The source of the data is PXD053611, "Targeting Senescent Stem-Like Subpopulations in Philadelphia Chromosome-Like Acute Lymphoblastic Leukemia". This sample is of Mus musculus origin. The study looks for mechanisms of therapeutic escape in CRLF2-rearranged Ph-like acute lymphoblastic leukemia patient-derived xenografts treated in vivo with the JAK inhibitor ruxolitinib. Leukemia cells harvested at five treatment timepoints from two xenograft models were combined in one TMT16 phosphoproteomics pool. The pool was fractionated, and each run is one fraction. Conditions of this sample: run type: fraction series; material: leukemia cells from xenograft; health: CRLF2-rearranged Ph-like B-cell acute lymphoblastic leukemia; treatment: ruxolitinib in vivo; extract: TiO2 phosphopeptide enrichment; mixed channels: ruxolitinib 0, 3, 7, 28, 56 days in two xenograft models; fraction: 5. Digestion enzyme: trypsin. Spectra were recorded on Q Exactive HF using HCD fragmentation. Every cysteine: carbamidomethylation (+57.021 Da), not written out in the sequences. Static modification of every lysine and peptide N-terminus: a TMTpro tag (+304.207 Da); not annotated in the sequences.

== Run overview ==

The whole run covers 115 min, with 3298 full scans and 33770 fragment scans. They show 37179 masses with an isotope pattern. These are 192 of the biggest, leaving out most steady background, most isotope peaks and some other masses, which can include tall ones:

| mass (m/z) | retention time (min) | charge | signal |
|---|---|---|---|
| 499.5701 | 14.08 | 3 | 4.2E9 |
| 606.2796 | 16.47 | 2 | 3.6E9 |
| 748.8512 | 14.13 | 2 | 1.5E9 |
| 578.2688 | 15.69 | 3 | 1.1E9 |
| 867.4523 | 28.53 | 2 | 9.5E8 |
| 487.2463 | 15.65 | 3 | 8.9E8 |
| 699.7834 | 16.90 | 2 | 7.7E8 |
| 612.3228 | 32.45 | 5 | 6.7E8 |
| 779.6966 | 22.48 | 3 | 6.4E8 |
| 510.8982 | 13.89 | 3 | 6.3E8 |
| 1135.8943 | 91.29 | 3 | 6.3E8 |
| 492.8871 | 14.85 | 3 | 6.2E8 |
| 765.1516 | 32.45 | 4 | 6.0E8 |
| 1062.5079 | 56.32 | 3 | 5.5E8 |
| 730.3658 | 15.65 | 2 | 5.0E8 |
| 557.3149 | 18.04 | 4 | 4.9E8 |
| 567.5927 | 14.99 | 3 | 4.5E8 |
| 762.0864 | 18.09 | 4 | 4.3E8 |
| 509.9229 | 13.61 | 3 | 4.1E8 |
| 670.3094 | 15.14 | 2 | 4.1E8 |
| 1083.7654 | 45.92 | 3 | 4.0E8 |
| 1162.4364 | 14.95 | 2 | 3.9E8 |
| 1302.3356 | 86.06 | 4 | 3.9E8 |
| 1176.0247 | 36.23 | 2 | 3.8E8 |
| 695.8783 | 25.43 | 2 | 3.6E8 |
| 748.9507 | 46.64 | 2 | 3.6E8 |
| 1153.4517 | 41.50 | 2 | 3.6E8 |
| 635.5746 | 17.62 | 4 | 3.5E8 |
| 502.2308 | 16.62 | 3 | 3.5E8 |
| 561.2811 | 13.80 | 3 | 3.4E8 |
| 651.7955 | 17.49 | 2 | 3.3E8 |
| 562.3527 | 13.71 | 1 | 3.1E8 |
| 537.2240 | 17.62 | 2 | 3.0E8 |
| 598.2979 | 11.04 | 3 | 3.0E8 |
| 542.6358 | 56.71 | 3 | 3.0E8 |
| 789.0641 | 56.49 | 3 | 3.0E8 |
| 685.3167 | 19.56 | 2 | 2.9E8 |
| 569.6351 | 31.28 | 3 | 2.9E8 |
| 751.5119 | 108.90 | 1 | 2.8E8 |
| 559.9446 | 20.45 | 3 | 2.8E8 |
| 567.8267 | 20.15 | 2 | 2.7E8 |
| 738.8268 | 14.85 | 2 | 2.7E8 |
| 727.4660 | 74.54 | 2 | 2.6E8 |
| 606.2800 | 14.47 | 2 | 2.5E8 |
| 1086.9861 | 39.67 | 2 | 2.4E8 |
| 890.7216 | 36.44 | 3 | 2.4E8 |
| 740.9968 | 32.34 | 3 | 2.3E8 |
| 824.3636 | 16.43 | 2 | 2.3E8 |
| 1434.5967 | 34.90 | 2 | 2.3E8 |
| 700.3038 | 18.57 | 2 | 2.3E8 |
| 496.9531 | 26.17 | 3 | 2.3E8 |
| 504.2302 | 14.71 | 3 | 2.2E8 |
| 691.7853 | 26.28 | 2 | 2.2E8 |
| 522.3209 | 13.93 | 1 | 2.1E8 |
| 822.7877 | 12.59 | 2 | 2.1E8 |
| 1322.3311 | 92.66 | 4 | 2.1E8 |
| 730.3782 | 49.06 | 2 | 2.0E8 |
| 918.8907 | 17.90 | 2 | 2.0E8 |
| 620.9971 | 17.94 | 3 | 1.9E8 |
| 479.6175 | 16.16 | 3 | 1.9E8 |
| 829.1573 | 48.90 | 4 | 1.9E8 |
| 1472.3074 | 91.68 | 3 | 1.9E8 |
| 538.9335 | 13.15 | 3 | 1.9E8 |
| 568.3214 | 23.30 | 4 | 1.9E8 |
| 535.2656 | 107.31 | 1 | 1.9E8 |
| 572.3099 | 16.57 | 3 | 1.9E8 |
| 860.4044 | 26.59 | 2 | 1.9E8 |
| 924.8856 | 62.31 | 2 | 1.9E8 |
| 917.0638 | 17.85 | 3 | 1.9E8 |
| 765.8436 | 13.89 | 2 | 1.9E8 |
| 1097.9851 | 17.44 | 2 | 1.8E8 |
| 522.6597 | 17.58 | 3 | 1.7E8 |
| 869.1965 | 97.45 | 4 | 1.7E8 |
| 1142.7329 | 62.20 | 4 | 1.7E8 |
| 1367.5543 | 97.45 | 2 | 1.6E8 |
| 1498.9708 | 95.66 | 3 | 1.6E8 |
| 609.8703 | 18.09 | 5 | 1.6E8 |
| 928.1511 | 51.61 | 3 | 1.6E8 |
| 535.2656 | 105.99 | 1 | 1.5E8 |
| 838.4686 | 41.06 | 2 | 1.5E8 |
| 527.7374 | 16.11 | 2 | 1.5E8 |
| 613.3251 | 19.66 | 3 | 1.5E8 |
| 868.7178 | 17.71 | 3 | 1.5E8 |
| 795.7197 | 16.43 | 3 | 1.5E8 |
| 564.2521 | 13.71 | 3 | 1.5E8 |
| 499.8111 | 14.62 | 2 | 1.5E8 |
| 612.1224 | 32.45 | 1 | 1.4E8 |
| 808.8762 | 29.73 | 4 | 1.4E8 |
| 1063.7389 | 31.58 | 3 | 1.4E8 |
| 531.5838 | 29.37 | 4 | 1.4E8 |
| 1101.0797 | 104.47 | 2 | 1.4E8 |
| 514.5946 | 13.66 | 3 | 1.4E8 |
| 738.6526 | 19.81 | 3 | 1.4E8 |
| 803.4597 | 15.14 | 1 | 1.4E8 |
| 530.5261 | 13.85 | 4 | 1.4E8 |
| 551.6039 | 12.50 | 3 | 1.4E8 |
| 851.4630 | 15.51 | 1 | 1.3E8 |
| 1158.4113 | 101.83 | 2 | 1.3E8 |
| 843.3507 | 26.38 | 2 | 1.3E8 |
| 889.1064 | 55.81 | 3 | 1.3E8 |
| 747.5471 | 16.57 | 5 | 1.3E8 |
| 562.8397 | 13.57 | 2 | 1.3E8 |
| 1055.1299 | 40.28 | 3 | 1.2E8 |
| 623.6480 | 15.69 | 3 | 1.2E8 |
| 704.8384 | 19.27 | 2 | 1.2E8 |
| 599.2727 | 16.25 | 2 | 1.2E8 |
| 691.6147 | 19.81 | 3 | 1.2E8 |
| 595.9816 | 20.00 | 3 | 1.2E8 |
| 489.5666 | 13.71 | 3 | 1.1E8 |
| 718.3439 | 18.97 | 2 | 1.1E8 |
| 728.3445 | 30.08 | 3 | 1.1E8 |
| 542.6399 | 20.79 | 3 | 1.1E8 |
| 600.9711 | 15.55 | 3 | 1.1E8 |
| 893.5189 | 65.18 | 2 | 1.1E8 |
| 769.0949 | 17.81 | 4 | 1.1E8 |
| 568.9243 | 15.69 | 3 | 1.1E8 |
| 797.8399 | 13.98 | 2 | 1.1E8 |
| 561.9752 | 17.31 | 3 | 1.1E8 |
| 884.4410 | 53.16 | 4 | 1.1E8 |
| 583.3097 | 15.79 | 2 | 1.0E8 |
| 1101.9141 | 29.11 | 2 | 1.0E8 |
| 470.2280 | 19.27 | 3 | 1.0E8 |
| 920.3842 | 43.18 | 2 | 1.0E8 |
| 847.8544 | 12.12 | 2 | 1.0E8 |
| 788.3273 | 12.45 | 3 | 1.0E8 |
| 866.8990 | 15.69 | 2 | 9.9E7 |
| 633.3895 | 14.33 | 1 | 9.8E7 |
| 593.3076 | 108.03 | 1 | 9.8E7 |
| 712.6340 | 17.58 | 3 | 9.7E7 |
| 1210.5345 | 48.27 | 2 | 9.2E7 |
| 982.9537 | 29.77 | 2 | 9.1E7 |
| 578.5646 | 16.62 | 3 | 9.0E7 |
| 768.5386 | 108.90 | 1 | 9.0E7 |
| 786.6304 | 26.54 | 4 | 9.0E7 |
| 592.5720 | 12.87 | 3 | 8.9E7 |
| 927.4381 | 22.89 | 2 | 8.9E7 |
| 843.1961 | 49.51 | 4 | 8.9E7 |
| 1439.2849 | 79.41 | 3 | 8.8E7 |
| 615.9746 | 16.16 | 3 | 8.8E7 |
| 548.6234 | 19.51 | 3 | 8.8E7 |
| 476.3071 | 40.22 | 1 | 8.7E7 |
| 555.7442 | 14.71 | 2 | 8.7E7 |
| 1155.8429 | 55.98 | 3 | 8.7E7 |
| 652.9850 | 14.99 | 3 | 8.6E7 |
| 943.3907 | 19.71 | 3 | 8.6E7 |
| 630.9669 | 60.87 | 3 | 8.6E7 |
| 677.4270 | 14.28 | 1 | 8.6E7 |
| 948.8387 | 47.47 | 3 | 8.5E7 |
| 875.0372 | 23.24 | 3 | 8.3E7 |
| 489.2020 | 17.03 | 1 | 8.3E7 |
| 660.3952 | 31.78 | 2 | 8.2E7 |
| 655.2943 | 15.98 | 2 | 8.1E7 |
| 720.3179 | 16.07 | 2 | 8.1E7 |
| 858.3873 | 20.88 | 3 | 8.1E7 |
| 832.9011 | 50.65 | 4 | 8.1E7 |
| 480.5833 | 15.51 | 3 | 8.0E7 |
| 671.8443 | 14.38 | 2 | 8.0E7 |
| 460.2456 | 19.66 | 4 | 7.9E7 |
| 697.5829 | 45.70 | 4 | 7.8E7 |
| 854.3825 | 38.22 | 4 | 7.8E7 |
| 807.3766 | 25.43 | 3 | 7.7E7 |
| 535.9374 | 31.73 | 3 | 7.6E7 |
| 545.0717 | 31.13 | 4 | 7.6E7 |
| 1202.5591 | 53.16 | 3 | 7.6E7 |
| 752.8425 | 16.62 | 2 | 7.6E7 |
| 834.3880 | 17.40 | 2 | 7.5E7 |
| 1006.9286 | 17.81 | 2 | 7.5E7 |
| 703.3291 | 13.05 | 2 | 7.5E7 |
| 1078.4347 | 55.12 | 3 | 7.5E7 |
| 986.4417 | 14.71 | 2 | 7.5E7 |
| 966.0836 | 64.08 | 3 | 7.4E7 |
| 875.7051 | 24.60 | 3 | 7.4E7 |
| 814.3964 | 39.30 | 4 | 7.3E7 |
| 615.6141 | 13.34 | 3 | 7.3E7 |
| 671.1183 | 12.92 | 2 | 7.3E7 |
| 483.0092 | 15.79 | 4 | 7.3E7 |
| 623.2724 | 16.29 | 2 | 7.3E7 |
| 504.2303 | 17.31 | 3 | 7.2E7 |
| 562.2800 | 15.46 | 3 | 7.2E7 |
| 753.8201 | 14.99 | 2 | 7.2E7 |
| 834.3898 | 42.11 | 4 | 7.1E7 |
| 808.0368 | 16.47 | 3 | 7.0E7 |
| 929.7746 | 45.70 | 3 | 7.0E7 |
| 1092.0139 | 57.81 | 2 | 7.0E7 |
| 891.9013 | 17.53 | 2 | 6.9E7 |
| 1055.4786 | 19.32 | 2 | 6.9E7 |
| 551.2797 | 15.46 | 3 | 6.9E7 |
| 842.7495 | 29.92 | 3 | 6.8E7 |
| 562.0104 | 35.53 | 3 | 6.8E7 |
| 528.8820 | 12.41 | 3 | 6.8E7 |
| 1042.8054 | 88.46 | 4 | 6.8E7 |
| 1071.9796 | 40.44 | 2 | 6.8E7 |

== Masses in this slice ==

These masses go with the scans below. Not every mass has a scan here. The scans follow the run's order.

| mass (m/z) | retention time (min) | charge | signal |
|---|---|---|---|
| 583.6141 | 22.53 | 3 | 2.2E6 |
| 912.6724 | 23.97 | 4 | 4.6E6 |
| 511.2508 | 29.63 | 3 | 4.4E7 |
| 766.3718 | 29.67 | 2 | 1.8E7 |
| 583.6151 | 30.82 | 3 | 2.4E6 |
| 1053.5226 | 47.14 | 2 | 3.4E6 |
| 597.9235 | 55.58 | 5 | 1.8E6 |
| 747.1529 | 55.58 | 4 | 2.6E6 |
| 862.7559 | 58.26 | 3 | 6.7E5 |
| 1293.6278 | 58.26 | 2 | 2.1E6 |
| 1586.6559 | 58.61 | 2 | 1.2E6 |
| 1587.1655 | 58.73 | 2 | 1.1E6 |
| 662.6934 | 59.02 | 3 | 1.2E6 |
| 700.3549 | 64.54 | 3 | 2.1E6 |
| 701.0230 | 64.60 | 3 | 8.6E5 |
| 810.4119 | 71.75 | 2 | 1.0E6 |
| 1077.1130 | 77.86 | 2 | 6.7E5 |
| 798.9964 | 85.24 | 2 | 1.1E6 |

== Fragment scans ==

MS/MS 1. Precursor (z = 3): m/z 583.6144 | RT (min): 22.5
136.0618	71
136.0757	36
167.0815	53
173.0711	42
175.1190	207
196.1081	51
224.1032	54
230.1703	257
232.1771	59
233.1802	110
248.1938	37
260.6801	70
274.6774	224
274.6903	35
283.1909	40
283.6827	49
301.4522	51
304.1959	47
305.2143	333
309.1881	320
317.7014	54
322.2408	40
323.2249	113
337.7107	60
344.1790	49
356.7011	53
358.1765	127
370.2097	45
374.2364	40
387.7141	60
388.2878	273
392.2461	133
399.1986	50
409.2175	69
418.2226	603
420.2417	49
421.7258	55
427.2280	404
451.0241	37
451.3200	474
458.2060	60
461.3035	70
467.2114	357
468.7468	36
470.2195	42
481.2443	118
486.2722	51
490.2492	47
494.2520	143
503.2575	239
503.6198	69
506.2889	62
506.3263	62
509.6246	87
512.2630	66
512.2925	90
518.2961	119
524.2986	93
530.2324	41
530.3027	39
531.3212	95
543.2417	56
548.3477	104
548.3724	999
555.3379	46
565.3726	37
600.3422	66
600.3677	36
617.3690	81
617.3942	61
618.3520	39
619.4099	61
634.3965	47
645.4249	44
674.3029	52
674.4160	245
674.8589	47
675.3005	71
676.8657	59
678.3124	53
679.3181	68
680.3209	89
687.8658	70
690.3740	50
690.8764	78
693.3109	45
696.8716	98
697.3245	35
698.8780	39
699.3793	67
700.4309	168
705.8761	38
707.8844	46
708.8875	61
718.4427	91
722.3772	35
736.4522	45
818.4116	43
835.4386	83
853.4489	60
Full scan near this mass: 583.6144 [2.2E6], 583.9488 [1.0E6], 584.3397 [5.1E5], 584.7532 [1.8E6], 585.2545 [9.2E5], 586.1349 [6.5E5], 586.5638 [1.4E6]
Best candidate: no peptide assigned

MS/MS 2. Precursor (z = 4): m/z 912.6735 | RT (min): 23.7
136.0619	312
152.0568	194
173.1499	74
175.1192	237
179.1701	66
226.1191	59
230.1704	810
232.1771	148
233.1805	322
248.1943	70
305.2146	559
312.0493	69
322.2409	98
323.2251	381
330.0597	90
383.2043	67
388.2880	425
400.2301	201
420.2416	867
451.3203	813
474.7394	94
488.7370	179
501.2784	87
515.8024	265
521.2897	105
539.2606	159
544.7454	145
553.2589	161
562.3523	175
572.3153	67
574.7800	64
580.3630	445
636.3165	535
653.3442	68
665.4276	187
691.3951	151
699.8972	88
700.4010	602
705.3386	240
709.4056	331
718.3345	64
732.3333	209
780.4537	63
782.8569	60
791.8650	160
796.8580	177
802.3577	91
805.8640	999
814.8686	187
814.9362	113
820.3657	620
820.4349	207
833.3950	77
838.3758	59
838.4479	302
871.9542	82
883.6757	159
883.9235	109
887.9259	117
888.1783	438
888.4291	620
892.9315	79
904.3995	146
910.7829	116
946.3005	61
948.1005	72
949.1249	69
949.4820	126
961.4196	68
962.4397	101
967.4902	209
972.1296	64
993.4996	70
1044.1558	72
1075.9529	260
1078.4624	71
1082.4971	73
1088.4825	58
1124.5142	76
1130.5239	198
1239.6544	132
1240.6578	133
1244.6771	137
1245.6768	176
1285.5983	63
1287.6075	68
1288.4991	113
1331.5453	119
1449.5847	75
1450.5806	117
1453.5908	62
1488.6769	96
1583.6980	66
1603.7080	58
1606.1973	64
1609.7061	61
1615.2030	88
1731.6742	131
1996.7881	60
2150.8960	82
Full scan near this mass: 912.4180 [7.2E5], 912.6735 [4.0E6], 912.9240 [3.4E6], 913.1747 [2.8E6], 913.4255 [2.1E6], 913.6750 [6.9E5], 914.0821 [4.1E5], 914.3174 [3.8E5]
Best candidate: DTDS(ph)DREAGTETGGENNDKEEEEK
Assignment confidence: 98%
Also possible: none
Marked peaks:
420.2416 b1
451.3203 y1
888.4291 parent-H3PO4++++ isotope
820.3657 b5-H3PO4
700.4010 y6++
305.2146 tag ion
636.3165 b3
580.3630 y2
888.1783 parent-H3PO4++++
709.4056 y3
838.4479 y4
1075.9529 b18-H3PO4++
705.3386 b4-H3PO4
732.3333 b11-H3PO4++
967.4902 y5
820.4349 y4-H2O
488.7370 b6-H3PO4++
562.3523 y2-H2O
553.2589 b7-H3PO4++
691.3951 y3-H2O
904.3995 b15-H3PO4++
949.4820 y5-H2O
1331.5453 b9
910.7829 y19+++
814.9362 y8++
521.2897 b2
2150.8960 b18-H3PO4
871.9542 y9++
993.4996 y12++
949.1249 y20+++
961.4196 b16-H3PO4++
1606.1973 y23-NH3++
782.8569 b12-H3PO4++

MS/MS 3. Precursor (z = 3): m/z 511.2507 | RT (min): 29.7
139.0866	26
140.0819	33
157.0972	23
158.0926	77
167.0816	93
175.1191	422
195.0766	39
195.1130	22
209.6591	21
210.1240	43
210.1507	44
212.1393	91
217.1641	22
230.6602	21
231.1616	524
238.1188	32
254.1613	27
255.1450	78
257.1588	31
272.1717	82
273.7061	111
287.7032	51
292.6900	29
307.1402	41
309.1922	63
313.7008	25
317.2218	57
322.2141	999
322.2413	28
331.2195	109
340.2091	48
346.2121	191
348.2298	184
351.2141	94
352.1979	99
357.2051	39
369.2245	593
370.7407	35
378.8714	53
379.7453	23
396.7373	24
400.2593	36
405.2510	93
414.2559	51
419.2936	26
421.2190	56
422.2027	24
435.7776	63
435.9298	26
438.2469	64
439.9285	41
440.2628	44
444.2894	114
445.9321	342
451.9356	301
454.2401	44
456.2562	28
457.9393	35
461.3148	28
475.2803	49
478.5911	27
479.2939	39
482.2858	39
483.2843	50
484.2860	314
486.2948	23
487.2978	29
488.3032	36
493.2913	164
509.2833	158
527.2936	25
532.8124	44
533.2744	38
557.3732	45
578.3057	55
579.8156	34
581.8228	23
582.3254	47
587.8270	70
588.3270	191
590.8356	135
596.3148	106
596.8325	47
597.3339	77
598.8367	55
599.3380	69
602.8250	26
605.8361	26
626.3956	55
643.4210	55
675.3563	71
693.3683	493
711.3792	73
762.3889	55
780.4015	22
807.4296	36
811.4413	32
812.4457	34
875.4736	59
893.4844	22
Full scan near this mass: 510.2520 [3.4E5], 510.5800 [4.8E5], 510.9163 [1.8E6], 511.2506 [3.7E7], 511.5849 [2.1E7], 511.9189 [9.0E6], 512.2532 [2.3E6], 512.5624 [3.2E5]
Best candidate: RLS(ph)PS(ph)ASPPR
Assignment confidence: 90%
Also possible: RLS(ph)PSAS(ph)PPR (prob. 5%)
Marked peaks (first sequence):
322.2141 b3-H3PO4++
369.2245 y3
231.1616 b1++
693.3683 y7-H3PO4
175.1191 y1
509.2833 y5-H2O
596.3148 y6-H3PO4
352.1979 y3-NH3
351.2141 y3-H2O
272.1717 y2
255.1450 y2-NH3
158.0926 y1-NH3
438.2469 y4-H2O
643.4210 b3-H3PO4
287.7032 b2++
557.3732 b2-NH3
454.2401 b5-H3PO4++
533.2744 b7-H3PO4++
370.7407 b4-H3PO4++
461.3148 b1
456.2562 y4
478.5911 parent-H3PO4+++
254.1613 y2-H2O
527.2936 y5
195.1130 internal-PP

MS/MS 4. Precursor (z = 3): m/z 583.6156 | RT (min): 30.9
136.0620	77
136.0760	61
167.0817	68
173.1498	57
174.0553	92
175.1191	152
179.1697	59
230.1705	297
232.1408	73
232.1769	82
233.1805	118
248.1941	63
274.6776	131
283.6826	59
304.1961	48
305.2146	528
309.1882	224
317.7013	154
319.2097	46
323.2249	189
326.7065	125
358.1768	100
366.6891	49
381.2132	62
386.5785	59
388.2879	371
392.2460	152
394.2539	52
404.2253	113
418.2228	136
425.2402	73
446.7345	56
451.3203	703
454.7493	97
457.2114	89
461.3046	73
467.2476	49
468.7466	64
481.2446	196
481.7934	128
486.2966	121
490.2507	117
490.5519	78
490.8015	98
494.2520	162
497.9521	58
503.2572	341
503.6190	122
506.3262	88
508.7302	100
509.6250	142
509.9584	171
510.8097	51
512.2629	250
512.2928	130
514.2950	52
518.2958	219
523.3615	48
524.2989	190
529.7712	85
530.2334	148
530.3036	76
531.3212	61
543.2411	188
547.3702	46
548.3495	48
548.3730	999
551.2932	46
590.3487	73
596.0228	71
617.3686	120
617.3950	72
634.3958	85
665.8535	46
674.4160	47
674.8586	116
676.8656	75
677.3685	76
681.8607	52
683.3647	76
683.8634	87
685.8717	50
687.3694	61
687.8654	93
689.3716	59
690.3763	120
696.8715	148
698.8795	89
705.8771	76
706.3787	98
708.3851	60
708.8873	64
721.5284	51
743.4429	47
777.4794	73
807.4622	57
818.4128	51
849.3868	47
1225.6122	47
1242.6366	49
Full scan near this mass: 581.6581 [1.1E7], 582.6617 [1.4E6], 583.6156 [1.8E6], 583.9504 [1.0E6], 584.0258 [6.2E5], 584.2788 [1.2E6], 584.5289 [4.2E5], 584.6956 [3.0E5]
Best candidate: unknown

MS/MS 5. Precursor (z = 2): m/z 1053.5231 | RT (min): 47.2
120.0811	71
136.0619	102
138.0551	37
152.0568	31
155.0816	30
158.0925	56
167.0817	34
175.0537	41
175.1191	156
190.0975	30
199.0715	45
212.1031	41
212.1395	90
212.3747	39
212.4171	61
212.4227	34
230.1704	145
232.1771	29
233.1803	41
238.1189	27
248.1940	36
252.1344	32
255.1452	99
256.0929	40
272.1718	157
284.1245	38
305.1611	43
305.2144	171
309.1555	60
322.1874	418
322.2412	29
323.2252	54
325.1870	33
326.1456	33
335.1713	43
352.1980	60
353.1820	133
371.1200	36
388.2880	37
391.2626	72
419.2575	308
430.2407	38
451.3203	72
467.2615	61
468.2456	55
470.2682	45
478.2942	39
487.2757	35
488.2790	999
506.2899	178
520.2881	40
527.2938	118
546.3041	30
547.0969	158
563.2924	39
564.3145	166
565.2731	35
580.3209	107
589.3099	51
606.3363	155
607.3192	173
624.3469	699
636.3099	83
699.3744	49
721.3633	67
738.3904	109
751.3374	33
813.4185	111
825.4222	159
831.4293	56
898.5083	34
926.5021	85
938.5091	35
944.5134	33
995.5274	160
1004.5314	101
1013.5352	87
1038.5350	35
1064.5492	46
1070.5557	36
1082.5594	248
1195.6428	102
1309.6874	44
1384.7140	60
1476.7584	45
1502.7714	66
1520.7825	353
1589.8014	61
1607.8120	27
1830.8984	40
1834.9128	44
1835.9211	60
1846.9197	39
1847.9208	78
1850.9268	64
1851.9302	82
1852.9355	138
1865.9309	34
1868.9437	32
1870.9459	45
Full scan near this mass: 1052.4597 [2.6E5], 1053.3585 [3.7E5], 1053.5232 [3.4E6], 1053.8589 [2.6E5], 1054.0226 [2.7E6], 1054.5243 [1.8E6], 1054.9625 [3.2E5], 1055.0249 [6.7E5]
Best candidate: NS(ph)PNNISGISNPPGTPR
Assignment confidence: 99%
Also possible: none
Marked peaks:
488.2790 b2-H3PO4
624.3469 y6
1520.7825 y15
419.2575 b1
1082.5594 y11
607.3192 y6-NH3
305.2144 tag ion
995.5274 y10
825.4222 y8
272.1718 y2
175.1191 y1
606.3363 y6-H2O
353.1820 internal-PPGT
527.2938 y5
813.4185 b5-H3PO4
738.3904 y7
1195.6428 y12
1004.5314 parent-H3PO4++
255.1452 y2-NH3
1013.5352 b7-H3PO4
926.5021 b6-H3PO4
391.2626 a1
721.3633 y7-NH3
1502.7714 y15-H2O
1589.8014 y16-H3PO4
1384.7140 b11-H3PO4
309.1555 internal-NPP
158.0925 y1-NH3
699.3744 b4-H3PO4
1064.5492 y11-H2O
1309.6874 y13
212.1031 internal-PN
430.2407 y4
1070.5557 b8-H3PO4
938.5091 y9
326.1456 internal-PNN
252.1344 internal-PPG
155.0816 internal-PG

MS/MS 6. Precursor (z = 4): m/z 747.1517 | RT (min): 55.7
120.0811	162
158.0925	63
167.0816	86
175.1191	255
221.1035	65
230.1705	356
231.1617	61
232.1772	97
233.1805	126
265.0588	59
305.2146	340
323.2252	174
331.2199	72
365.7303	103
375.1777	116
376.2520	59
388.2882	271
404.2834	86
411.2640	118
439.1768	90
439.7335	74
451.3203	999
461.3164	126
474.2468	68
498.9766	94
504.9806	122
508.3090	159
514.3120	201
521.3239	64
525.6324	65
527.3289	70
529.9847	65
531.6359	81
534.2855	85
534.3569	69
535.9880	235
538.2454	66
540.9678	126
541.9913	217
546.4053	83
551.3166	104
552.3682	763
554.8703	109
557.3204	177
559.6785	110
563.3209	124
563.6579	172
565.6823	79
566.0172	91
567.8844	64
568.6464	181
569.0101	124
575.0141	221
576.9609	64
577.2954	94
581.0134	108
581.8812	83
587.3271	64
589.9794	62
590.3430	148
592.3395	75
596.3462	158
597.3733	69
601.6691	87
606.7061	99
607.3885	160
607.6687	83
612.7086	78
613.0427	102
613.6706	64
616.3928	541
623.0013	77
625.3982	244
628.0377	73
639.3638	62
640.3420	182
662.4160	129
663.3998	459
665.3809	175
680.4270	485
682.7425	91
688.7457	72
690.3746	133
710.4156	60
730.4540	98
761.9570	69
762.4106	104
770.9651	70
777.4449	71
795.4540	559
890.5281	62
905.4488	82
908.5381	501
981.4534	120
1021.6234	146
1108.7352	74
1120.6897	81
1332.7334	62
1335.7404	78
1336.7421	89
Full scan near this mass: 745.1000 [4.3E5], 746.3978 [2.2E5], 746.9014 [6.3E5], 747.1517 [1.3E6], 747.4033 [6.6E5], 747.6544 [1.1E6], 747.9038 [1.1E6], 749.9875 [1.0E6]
Best candidate: RISS(ph)KS(ph)PGHM(ox)VILN(deam)QTK
Assignment confidence: 90%
Also possible: none
Marked peaks:
451.3203 y1
552.3682 y2
795.4540 y4
908.5381 y5
680.4270 y3
663.3998 y3-NH3
305.2146 tag ion
665.3809 b6-H3PO4++
1021.6234 y6
662.4160 y3-H2O
461.3164 b1
365.7303 b4-H3PO4++
730.4540 b4-H3PO4
439.1768 internal-PGHM(ox)
581.8812 b5-H3PO4++
546.4053 a2
1120.6897 y7
331.2199 b3++
777.4449 y4-H2O
534.3569 y2-H2O
538.2454 internal-PGHM(ox)V
890.5281 y5-H2O
231.1617 b1++

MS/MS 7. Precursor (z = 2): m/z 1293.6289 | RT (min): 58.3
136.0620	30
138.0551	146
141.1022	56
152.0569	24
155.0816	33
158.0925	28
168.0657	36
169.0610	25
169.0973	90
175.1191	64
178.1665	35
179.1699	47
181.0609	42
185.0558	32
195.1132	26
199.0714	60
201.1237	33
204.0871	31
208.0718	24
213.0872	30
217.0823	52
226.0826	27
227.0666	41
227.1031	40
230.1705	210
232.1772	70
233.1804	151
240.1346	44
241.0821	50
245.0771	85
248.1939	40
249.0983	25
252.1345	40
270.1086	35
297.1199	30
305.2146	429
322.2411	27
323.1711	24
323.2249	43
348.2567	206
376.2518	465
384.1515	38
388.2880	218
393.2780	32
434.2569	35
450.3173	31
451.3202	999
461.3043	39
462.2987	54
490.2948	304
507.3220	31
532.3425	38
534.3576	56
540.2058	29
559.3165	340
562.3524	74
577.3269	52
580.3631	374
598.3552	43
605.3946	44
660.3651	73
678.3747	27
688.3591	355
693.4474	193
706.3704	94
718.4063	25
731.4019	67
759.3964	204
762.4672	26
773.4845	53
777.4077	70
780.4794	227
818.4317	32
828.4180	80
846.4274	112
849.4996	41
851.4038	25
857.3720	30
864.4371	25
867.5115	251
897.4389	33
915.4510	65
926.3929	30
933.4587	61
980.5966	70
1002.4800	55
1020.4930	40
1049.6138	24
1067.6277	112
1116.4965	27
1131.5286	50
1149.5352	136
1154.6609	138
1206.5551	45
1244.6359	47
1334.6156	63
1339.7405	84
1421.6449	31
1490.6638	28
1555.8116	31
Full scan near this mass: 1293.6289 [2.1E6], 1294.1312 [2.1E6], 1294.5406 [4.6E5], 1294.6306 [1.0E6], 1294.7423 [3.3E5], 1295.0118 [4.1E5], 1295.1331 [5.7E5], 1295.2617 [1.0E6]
Best candidate: ANSEASS(ph)SEGQSSLSSLEK
Assignment confidence: 65%
Also possible: ANSEAS(ph)SSEGQSSLSSLEK (prob. 15%); ANS(ph)EASSSEGQSSLSSLEK (prob. 10%)
Marked peaks (first sequence):
451.3202 y1
376.2518 b1
305.2146 tag ion
580.3631 y2
688.3591 b4-H2O
559.3165 b3-H2O
490.2948 b2
867.5115 y5
780.4794 y4
348.2567 a1
759.3964 b5-H2O
693.4474 y3
1154.6609 y8
1149.5352 b9-H3PO4
1067.6277 y7
846.4274 b6-H2O
706.3704 b4
1339.7405 y10
562.3524 y2-H2O
777.4077 b5
980.5966 y6
1334.6156 b11-H3PO4
933.4587 b7-H3PO4
199.0714 internal-SE-H2O
462.2987 a2
217.0823 internal-SE
577.3269 b3
1244.6359 parent-H3PO4++
1206.5551 b10-H3PO4
849.4996 y5-H2O
1020.4930 b8-H3PO4
201.1237 internal-SL
1421.6449 b12-H3PO4
1555.8116 y12
678.3747 a4
762.4672 y4-H2O
864.4371 b6
1049.6138 y7-H2O

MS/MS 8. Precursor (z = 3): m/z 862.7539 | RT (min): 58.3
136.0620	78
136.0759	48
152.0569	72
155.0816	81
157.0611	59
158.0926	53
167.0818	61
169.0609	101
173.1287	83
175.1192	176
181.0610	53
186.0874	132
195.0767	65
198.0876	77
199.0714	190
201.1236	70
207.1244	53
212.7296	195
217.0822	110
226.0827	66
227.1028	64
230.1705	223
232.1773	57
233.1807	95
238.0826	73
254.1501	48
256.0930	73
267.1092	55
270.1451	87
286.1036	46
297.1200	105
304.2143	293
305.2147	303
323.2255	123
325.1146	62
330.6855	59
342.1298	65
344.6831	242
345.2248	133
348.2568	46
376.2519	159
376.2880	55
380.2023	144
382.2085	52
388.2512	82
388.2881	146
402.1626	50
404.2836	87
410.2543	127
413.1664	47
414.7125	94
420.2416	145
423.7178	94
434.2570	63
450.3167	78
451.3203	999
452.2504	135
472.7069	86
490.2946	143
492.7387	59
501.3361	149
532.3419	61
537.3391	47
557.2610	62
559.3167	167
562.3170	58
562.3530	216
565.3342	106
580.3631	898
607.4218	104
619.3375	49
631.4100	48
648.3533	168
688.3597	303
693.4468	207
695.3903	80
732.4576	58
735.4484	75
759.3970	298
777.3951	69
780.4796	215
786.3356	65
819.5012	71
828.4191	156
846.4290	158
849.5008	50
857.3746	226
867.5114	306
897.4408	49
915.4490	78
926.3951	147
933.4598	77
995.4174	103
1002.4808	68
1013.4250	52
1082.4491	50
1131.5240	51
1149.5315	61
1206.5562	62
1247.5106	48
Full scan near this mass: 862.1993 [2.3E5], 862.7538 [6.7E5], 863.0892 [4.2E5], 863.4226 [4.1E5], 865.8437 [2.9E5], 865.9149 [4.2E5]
Best candidate: ANS(ph)EASSSEGQSSLSSLEK
Assignment confidence: 99%
Also possible: none
Marked peaks:
451.3203 y1
580.3631 y2
867.5114 y5
305.2147 tag ion
688.3597 b4-H3PO4
759.3970 b5-H3PO4
857.3746 b5
562.3530 y2-H2O
780.4796 y4
693.4468 y3
199.0714 internal-SE-H2O
559.3167 b3-H3PO4
376.2519 b1
846.4290 b6-H3PO4
926.3951 b6-H2O
490.2946 b2
186.0874 internal-GQ
217.0822 internal-SE
173.1287 internal-SL-CO
933.4598 b7-H3PO4
201.1236 internal-SL
786.3356 b4
434.2570 y5++
1206.5562 b10-H3PO4
1149.5315 b9-H3PO4
158.0926 internal-GQ-CO
1013.4250 b7-H2O
402.1626 internal-SEGQ
849.5008 y5-H2O
1247.5106 b9
348.2568 a1

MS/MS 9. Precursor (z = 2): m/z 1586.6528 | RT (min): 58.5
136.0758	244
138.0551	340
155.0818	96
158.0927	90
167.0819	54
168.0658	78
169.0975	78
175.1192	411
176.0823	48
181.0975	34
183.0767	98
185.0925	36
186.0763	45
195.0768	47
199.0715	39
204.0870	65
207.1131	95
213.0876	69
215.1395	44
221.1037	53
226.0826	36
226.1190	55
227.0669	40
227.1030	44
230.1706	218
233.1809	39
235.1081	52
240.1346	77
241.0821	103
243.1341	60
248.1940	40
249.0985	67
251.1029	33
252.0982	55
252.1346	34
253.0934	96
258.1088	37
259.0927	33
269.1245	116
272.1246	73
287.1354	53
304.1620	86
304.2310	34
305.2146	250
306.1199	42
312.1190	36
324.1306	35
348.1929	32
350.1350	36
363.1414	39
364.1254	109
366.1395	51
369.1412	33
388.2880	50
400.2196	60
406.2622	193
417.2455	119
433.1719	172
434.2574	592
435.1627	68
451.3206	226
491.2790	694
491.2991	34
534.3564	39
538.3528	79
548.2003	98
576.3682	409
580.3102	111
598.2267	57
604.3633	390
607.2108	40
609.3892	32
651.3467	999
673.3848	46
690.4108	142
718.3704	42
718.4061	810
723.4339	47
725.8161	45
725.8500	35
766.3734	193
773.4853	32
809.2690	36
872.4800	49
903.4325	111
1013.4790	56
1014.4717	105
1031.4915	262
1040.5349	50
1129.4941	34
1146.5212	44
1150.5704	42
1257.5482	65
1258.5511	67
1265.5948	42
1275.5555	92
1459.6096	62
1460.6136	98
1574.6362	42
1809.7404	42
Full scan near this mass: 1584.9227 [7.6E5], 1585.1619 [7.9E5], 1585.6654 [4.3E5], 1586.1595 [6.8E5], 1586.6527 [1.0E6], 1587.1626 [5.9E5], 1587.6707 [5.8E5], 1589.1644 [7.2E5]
Best candidate: EGINPGYDDYADS(ph)DEDQHDAYLER isolated at M+1
Assignment confidence: 95%
Also possible: none
Marked peaks:
651.3467 y5
718.4061 b4
491.2790 b2
434.2574 b1
175.1192 y1
576.3682 a3
604.3633 b3
1031.4915 y8
305.2146 tag ion
136.0758 Y immonium
406.2622 a1
766.3734 y6
433.1719 internal-PGYD
690.4108 a4
417.2455 y3
269.1245 internal-NPG
580.3102 y4
903.4325 y7
1014.4717 y8-NH3
548.2003 internal-PGYDD
1460.6136 y12-H3PO4 isotope
155.0818 internal-PG
253.0934 internal-HD
207.1131 internal-YA-CO
1275.5555 y10
158.0927 y1-NH3
304.1620 y2
1258.5511 y10-H2O isotope
1257.5482 y10-H2O
1459.6096 y12-H3PO4
243.1341 internal-LE
400.2196 y3-NH3
1013.4790 y8-H2O
287.1354 y2-NH3
235.1081 internal-YA
872.4800 b6
1146.5212 y9
215.1395 internal-LE-CO
1265.5948 b9
1574.6362 y13-H3PO4
1150.5704 b8
350.1350 internal-DYA
324.1306 internal-HDA
1129.4941 y9-NH3
348.1929 internal-AYL

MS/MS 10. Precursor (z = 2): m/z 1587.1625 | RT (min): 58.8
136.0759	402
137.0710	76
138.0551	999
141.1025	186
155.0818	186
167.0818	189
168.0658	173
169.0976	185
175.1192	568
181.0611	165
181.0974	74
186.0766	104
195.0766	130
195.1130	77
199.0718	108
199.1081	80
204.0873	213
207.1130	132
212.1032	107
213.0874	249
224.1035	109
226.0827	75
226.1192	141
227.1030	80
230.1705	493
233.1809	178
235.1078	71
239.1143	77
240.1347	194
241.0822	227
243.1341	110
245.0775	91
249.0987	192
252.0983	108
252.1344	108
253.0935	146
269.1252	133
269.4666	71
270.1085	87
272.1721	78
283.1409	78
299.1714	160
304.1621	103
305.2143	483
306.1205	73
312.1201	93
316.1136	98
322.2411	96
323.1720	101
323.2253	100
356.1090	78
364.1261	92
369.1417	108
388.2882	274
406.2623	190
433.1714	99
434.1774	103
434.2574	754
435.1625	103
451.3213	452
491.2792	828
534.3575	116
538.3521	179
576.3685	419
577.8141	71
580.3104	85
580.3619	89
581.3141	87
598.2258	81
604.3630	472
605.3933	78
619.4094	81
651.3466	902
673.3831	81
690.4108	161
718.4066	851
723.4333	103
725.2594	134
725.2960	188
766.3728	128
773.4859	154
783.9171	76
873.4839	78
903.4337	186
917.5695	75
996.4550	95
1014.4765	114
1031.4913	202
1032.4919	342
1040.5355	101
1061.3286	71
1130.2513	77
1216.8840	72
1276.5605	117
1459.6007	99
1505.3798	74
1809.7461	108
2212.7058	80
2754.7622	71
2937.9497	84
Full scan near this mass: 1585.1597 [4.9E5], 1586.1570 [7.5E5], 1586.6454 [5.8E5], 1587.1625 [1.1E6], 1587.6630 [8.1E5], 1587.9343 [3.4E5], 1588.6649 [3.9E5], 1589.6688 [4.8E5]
Best candidate: EGINPGYDDYADS(ph)DEDQHDAYLER isolated at M+2
Assignment confidence: 75%
Also possible: EGINPGY(ph)DDYADSDEDQHDAYLER isolated at M+2 (prob. 15%)
Marked peaks (first sequence):
651.3466 y5
718.4066 b4
491.2792 b2
434.2574 b1
175.1192 y1
305.2143 tag ion
604.3630 b3
576.3685 a3
136.0759 Y immonium
1032.4919 y8 isotope
1031.4913 y8
406.2623 a1
903.4337 y7
690.4108 a4
269.1252 internal-NPG
766.3728 y6
304.1621 y2
433.1714 internal-PGYD
1459.6007 y12-H3PO4
581.3141 y4 isotope
580.3104 y4

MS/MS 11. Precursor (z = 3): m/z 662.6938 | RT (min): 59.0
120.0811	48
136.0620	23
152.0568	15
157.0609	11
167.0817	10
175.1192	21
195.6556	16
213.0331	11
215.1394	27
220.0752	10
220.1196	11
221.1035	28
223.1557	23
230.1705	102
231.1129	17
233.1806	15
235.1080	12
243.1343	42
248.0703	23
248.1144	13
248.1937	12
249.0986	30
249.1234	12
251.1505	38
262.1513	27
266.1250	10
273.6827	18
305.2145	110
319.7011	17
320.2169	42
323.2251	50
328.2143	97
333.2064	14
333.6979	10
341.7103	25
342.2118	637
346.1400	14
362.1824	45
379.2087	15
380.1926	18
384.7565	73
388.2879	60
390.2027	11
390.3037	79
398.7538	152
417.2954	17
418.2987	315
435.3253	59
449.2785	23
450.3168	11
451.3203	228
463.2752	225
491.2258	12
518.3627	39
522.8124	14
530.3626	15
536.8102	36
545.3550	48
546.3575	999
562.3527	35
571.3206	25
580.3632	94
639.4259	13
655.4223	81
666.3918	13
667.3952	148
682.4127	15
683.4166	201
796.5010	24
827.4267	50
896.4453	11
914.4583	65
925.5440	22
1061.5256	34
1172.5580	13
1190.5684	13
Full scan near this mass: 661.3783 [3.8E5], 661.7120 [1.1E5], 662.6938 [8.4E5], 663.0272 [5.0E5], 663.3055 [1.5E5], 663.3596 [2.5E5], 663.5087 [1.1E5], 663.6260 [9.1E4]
Best candidate: IQHLEFSCSEK
Assignment confidence: 99%
Also possible: none
Marked peaks:
546.3575 b2
342.2118 b3++
418.2987 b1
451.3203 y1
463.2752 b5++
683.4166 b3
398.7538 b4++
667.3952 y3
305.2145 tag ion
580.3632 y2
655.4223 a3
390.3037 a1
914.4583 y5
827.4267 y4
120.0811 F immonium
362.1824 internal-HLE-H2O
243.1343 internal-LE
518.3627 a2
251.1505 internal-HL
536.8102 b6++
562.3527 y2-H2O
1061.5256 y6
215.1394 internal-LE-CO
571.3206 b7-H2O++
796.5010 b4
248.0703 internal-SC
223.1557 internal-HL-CO
925.5440 b5
380.1926 internal-HLE
379.2087 internal-QHL
333.2064 b3-H2O++
1190.5684 y7
666.3918 b3-NH3
1172.5580 y7-H2O
235.1080 internal-FS
896.4453 y5-H2O
390.2027 internal-LEF
220.0752 internal-SC-CO
266.1250 internal-QH
333.6979 b3-NH3++

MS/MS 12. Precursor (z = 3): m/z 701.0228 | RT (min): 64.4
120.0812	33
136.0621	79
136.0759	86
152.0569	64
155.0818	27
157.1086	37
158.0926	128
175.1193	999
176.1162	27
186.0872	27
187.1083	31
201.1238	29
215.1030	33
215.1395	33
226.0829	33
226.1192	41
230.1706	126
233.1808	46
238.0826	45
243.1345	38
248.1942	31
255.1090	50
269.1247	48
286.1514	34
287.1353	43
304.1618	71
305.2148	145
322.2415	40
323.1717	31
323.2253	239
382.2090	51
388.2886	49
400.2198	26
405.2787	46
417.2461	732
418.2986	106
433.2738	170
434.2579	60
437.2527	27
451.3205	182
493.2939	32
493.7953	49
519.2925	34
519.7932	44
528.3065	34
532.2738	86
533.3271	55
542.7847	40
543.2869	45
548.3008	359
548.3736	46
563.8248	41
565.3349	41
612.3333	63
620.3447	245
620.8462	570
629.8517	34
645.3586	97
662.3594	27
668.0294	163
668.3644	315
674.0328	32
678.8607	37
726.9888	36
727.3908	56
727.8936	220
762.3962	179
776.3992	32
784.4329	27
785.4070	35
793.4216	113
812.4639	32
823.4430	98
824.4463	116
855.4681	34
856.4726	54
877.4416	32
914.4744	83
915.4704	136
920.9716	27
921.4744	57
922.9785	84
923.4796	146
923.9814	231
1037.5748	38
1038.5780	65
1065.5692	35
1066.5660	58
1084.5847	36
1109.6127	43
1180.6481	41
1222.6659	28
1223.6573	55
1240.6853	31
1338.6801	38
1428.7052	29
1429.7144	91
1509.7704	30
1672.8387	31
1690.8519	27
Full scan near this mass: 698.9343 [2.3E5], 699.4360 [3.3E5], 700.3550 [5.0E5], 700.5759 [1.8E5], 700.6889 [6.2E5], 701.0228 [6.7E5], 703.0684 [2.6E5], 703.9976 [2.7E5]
Best candidate: QDVDNAS(ph)LARLDLER isolated at M+2
Assignment confidence: 99%
Also possible: none
Marked peaks:
175.1193 y1
417.2461 y3
620.8462 y11-H3PO4++ isotope
548.3008 b2
620.3447 y11-H3PO4++
727.8936 y13-H3PO4++ isotope
762.3962 b4
433.2738 b1
305.2148 tag ion
158.0926 y1-NH3
645.3586 y5
532.2738 y4
304.1618 y2
727.3908 y13-H3PO4++
856.4726 y7-NH3 isotope
493.7953 y8++ isotope
405.2787 a1
287.1353 y2-NH3
157.1086 y1-H2O
678.8607 b10-H3PO4++
855.4681 y7-NH3
286.1514 y2-H2O
493.2939 y8++
784.4329 y6-NH3
400.2198 y3-NH3

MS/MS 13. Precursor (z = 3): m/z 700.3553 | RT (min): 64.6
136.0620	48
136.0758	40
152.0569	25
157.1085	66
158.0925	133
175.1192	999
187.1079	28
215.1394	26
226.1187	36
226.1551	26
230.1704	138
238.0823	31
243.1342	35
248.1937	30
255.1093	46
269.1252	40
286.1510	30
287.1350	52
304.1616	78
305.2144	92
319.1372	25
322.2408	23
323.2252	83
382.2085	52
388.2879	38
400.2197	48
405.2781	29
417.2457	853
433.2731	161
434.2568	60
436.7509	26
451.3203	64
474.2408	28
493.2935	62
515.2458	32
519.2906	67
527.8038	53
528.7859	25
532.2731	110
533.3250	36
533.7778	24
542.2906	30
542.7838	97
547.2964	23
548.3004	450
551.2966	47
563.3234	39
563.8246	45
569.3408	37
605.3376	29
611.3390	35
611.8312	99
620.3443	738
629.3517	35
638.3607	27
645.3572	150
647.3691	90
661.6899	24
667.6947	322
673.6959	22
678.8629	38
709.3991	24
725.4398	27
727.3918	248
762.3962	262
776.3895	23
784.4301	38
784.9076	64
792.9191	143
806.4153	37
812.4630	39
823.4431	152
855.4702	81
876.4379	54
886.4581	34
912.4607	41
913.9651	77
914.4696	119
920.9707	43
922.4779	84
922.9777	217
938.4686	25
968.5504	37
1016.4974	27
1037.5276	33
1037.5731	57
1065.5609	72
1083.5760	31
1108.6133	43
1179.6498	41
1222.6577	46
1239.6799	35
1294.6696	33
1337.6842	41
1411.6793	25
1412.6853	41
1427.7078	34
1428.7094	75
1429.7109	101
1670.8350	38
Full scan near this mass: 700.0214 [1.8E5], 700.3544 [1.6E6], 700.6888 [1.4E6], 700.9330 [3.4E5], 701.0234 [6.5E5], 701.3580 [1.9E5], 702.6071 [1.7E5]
Best candidate: QDVDNAS(ph)LARLDLER
Assignment confidence: 99%
Also possible: none
Marked peaks:
175.1192 y1
417.2457 y3
620.3443 y11-H3PO4++
548.3004 b2
667.6947 parent-H3PO4+++
762.3962 b4
727.3918 y13-H3PO4++
433.2731 b1
645.3572 y5
792.9191 b12-H3PO4++
158.0925 y1-NH3
532.2731 y4
305.2144 tag ion
647.3691 b3
855.4702 y7-NH3
304.1616 y2
157.1085 y1-H2O
784.9076 y14-H3PO4++
493.2935 y8++
876.4379 b5
527.8038 y9-H3PO4++
287.1350 y2-NH3
400.2197 y3-NH3
563.8246 y10-H3PO4++ isotope
563.3234 y10-H3PO4++
784.4301 y6-NH3
678.8629 b10-H3PO4++
968.5504 y8-NH3
243.1342 internal-LE
1239.6799 y11-H3PO4
515.2458 y4-NH3
286.1510 y2-H2O
405.2781 a1
1016.4974 b7-H3PO4
436.7509 y7++
215.1394 internal-LE-CO

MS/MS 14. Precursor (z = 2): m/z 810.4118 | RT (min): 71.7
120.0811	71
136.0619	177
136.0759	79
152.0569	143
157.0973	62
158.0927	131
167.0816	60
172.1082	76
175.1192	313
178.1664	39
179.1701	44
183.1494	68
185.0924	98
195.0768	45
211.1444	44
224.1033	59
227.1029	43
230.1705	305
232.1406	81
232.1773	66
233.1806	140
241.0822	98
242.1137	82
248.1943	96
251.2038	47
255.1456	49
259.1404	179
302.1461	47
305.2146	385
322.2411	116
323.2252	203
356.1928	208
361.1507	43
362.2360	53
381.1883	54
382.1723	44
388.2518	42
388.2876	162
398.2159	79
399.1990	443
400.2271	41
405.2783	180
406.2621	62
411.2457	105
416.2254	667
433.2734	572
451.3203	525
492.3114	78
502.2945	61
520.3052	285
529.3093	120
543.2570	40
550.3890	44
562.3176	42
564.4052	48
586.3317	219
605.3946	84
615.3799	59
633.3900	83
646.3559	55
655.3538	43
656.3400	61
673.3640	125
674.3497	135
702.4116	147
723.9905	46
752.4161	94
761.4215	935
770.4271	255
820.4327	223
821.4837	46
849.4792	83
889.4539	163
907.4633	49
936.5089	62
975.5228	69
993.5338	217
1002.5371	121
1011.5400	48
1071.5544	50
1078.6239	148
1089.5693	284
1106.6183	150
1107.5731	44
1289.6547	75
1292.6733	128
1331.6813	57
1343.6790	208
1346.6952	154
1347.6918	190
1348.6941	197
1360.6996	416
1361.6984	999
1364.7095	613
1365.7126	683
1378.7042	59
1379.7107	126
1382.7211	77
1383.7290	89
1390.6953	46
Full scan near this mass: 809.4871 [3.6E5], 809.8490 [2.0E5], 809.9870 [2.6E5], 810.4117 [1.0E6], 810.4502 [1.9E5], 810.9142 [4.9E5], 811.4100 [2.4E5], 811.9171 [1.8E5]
Best candidate: QSIS(ph)FSGLPSGR
Assignment confidence: 99%
Also possible: none
Marked peaks:
761.4215 parent-H3PO4++
416.2254 y4
433.2734 b1
399.1990 y4-NH3
305.2146 tag ion
175.1192 y1
520.3052 b2
1089.5693 y11-H3PO4
820.4327 y8
586.3317 y6
993.5338 b7-H3PO4
405.2783 a1
889.4539 y9-H3PO4
1106.6183 b8-H3PO4
702.4116 b4-H3PO4
158.0927 y1-NH3
673.3640 y7
1002.5371 y10-H3PO4
529.3093 y5
605.3946 a3
849.4792 b5-H3PO4
633.3900 b3
242.1137 internal-PSG
232.1406 y2
398.2159 y4-H2O
492.3114 a2
120.0811 F immonium
936.5089 b6-H3PO4
502.2945 b2-H2O
656.3400 y7-NH3
615.3799 b3-H2O
224.1033 internal-PSG-H2O
302.1461 y3-NH3
655.3538 y7-H2O

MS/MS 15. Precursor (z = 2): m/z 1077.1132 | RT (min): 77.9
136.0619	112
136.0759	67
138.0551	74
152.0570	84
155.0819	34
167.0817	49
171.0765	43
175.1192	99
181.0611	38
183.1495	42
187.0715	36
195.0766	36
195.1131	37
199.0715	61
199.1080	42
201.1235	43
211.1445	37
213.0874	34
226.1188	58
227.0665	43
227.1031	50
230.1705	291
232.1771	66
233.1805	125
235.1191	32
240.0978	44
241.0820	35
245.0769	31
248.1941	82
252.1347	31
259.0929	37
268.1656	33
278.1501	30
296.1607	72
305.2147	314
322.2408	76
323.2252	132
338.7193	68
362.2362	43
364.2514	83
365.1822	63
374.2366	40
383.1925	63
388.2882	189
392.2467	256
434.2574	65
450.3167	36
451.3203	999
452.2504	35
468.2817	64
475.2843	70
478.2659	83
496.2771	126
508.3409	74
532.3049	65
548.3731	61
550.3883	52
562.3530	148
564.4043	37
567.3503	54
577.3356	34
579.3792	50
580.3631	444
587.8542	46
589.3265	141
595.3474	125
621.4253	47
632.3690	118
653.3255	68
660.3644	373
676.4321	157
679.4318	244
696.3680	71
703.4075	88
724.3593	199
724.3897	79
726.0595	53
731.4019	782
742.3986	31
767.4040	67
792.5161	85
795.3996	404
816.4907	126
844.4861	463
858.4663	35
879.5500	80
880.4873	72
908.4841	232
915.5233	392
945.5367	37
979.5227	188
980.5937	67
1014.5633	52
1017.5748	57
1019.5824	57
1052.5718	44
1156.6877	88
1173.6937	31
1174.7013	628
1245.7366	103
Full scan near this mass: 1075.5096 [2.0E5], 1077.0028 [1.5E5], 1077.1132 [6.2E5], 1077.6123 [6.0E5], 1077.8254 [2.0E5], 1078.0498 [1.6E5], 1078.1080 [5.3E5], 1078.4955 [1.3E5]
Best candidate: SM(ox)GGAAIAPPTSLVEK
Assignment confidence: 99%
Also possible: none
Marked peaks:
451.3203 y1
731.4019 b6-CH4SO
1174.7013 y8
844.4861 b7-CH4SO
580.3631 y2
795.3996 b6
915.5233 b8-CH4SO
660.3644 b5-CH4SO
305.2147 tag ion
392.2467 b1
679.4318 y3
908.4841 b7
724.3593 b5
979.5227 b8
562.3530 y2-H2O
589.3265 b4-CH4SO
496.2771 internal-PPTSL
595.3474 internal-PPTSLV
1245.7366 y9
1156.6877 y8-H2O
792.5161 y4
364.2514 a1
879.5500 y5
296.1607 internal-PPT
880.4873 a7
696.3680 a5
475.2843 b2-CH4SO
653.3255 b4
767.4040 a6
980.5937 y6
532.3049 b3-CH4SO
383.1925 internal-PPTS
587.8542 y8++
278.1501 internal-PPT-H2O

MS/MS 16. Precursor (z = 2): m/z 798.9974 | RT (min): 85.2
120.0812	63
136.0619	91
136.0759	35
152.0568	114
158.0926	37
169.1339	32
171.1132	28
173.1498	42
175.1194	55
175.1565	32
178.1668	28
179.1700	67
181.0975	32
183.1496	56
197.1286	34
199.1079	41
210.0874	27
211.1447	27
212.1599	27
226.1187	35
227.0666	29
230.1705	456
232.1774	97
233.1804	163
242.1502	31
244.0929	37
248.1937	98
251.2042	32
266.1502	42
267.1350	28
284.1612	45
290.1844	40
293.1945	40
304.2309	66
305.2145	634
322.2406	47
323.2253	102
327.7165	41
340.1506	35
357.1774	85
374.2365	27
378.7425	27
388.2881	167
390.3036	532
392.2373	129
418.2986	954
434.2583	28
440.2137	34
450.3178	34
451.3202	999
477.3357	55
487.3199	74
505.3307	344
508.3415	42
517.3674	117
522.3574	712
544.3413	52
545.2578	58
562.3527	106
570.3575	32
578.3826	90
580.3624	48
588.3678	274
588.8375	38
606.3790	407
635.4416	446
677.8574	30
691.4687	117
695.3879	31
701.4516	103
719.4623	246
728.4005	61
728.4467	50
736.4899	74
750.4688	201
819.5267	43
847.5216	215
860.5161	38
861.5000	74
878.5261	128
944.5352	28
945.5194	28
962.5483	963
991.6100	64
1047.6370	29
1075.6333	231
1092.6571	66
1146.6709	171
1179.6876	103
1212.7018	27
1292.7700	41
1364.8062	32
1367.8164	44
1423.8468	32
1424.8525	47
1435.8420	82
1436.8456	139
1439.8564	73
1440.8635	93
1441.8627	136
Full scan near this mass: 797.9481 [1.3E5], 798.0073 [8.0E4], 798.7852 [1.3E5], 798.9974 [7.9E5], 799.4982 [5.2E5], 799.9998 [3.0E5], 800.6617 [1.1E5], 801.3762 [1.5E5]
Best candidate: LSTLQDIAK
Assignment confidence: 99%
Also possible: none
Marked peaks:
451.3202 y1
962.5483 b6
418.2986 b1
522.3574 y2
305.2145 tag ion
390.3036 a1
635.4416 y3
606.3790 b3
505.3307 b2
588.3678 b3-H2O
719.4623 b4
1075.6333 b7
847.5216 b5
750.4688 y4
1146.6709 b8
878.5261 y5
691.4687 a4
701.4516 b4-H2O
1179.6876 y8
578.3826 a3
357.1774 internal-LQD
487.3199 b2-H2O
861.5000 y5-NH3
1092.6571 y7
991.6100 y6
477.3357 a2
819.5267 a5
860.5161 y5-H2O
244.0929 internal-QD
242.1502 internal-LQ
1047.6370 a7
944.5352 b6-H2O
945.5194 b6-NH3

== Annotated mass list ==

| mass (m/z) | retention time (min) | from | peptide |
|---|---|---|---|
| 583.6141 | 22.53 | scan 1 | unknown |
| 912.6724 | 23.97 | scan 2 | DTDS(ph)DREAGTETGGENNDKEEEEK |
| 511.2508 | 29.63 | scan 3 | RLS(ph)PS(ph)ASPPR (site uncertain) |
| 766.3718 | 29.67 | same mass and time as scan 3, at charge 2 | RLS(ph)PS(ph)ASPPR (site uncertain) |
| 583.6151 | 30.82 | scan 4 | unknown |
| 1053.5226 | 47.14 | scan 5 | NS(ph)PNNISGISNPPGTPR |
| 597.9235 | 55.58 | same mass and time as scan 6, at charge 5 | RISS(ph)KS(ph)PGHM(ox)VILN(deam)QTK |
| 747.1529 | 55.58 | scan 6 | RISS(ph)KS(ph)PGHM(ox)VILN(deam)QTK |
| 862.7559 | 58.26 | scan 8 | ANS(ph)EASSSEGQSSLSSLEK |
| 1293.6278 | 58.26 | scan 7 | ANSEASS(ph)SEGQSSLSSLEK (site uncertain) |
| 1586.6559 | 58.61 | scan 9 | EGINPGYDDYADS(ph)DEDQHDAYLER isolated at M+1 |
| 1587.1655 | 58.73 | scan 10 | EGINPGYDDYADS(ph)DEDQHDAYLER isolated at M+2 (site uncertain) |
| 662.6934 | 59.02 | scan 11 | IQHLEFSCSEK |
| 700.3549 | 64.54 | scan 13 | QDVDNAS(ph)LARLDLER |
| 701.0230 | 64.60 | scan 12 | QDVDNAS(ph)LARLDLER isolated at M+2 |
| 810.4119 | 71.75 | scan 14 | QSIS(ph)FSGLPSGR |
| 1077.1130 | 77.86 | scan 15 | SM(ox)GGAAIAPPTSLVEK |
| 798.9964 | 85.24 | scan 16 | LSTLQDIAK |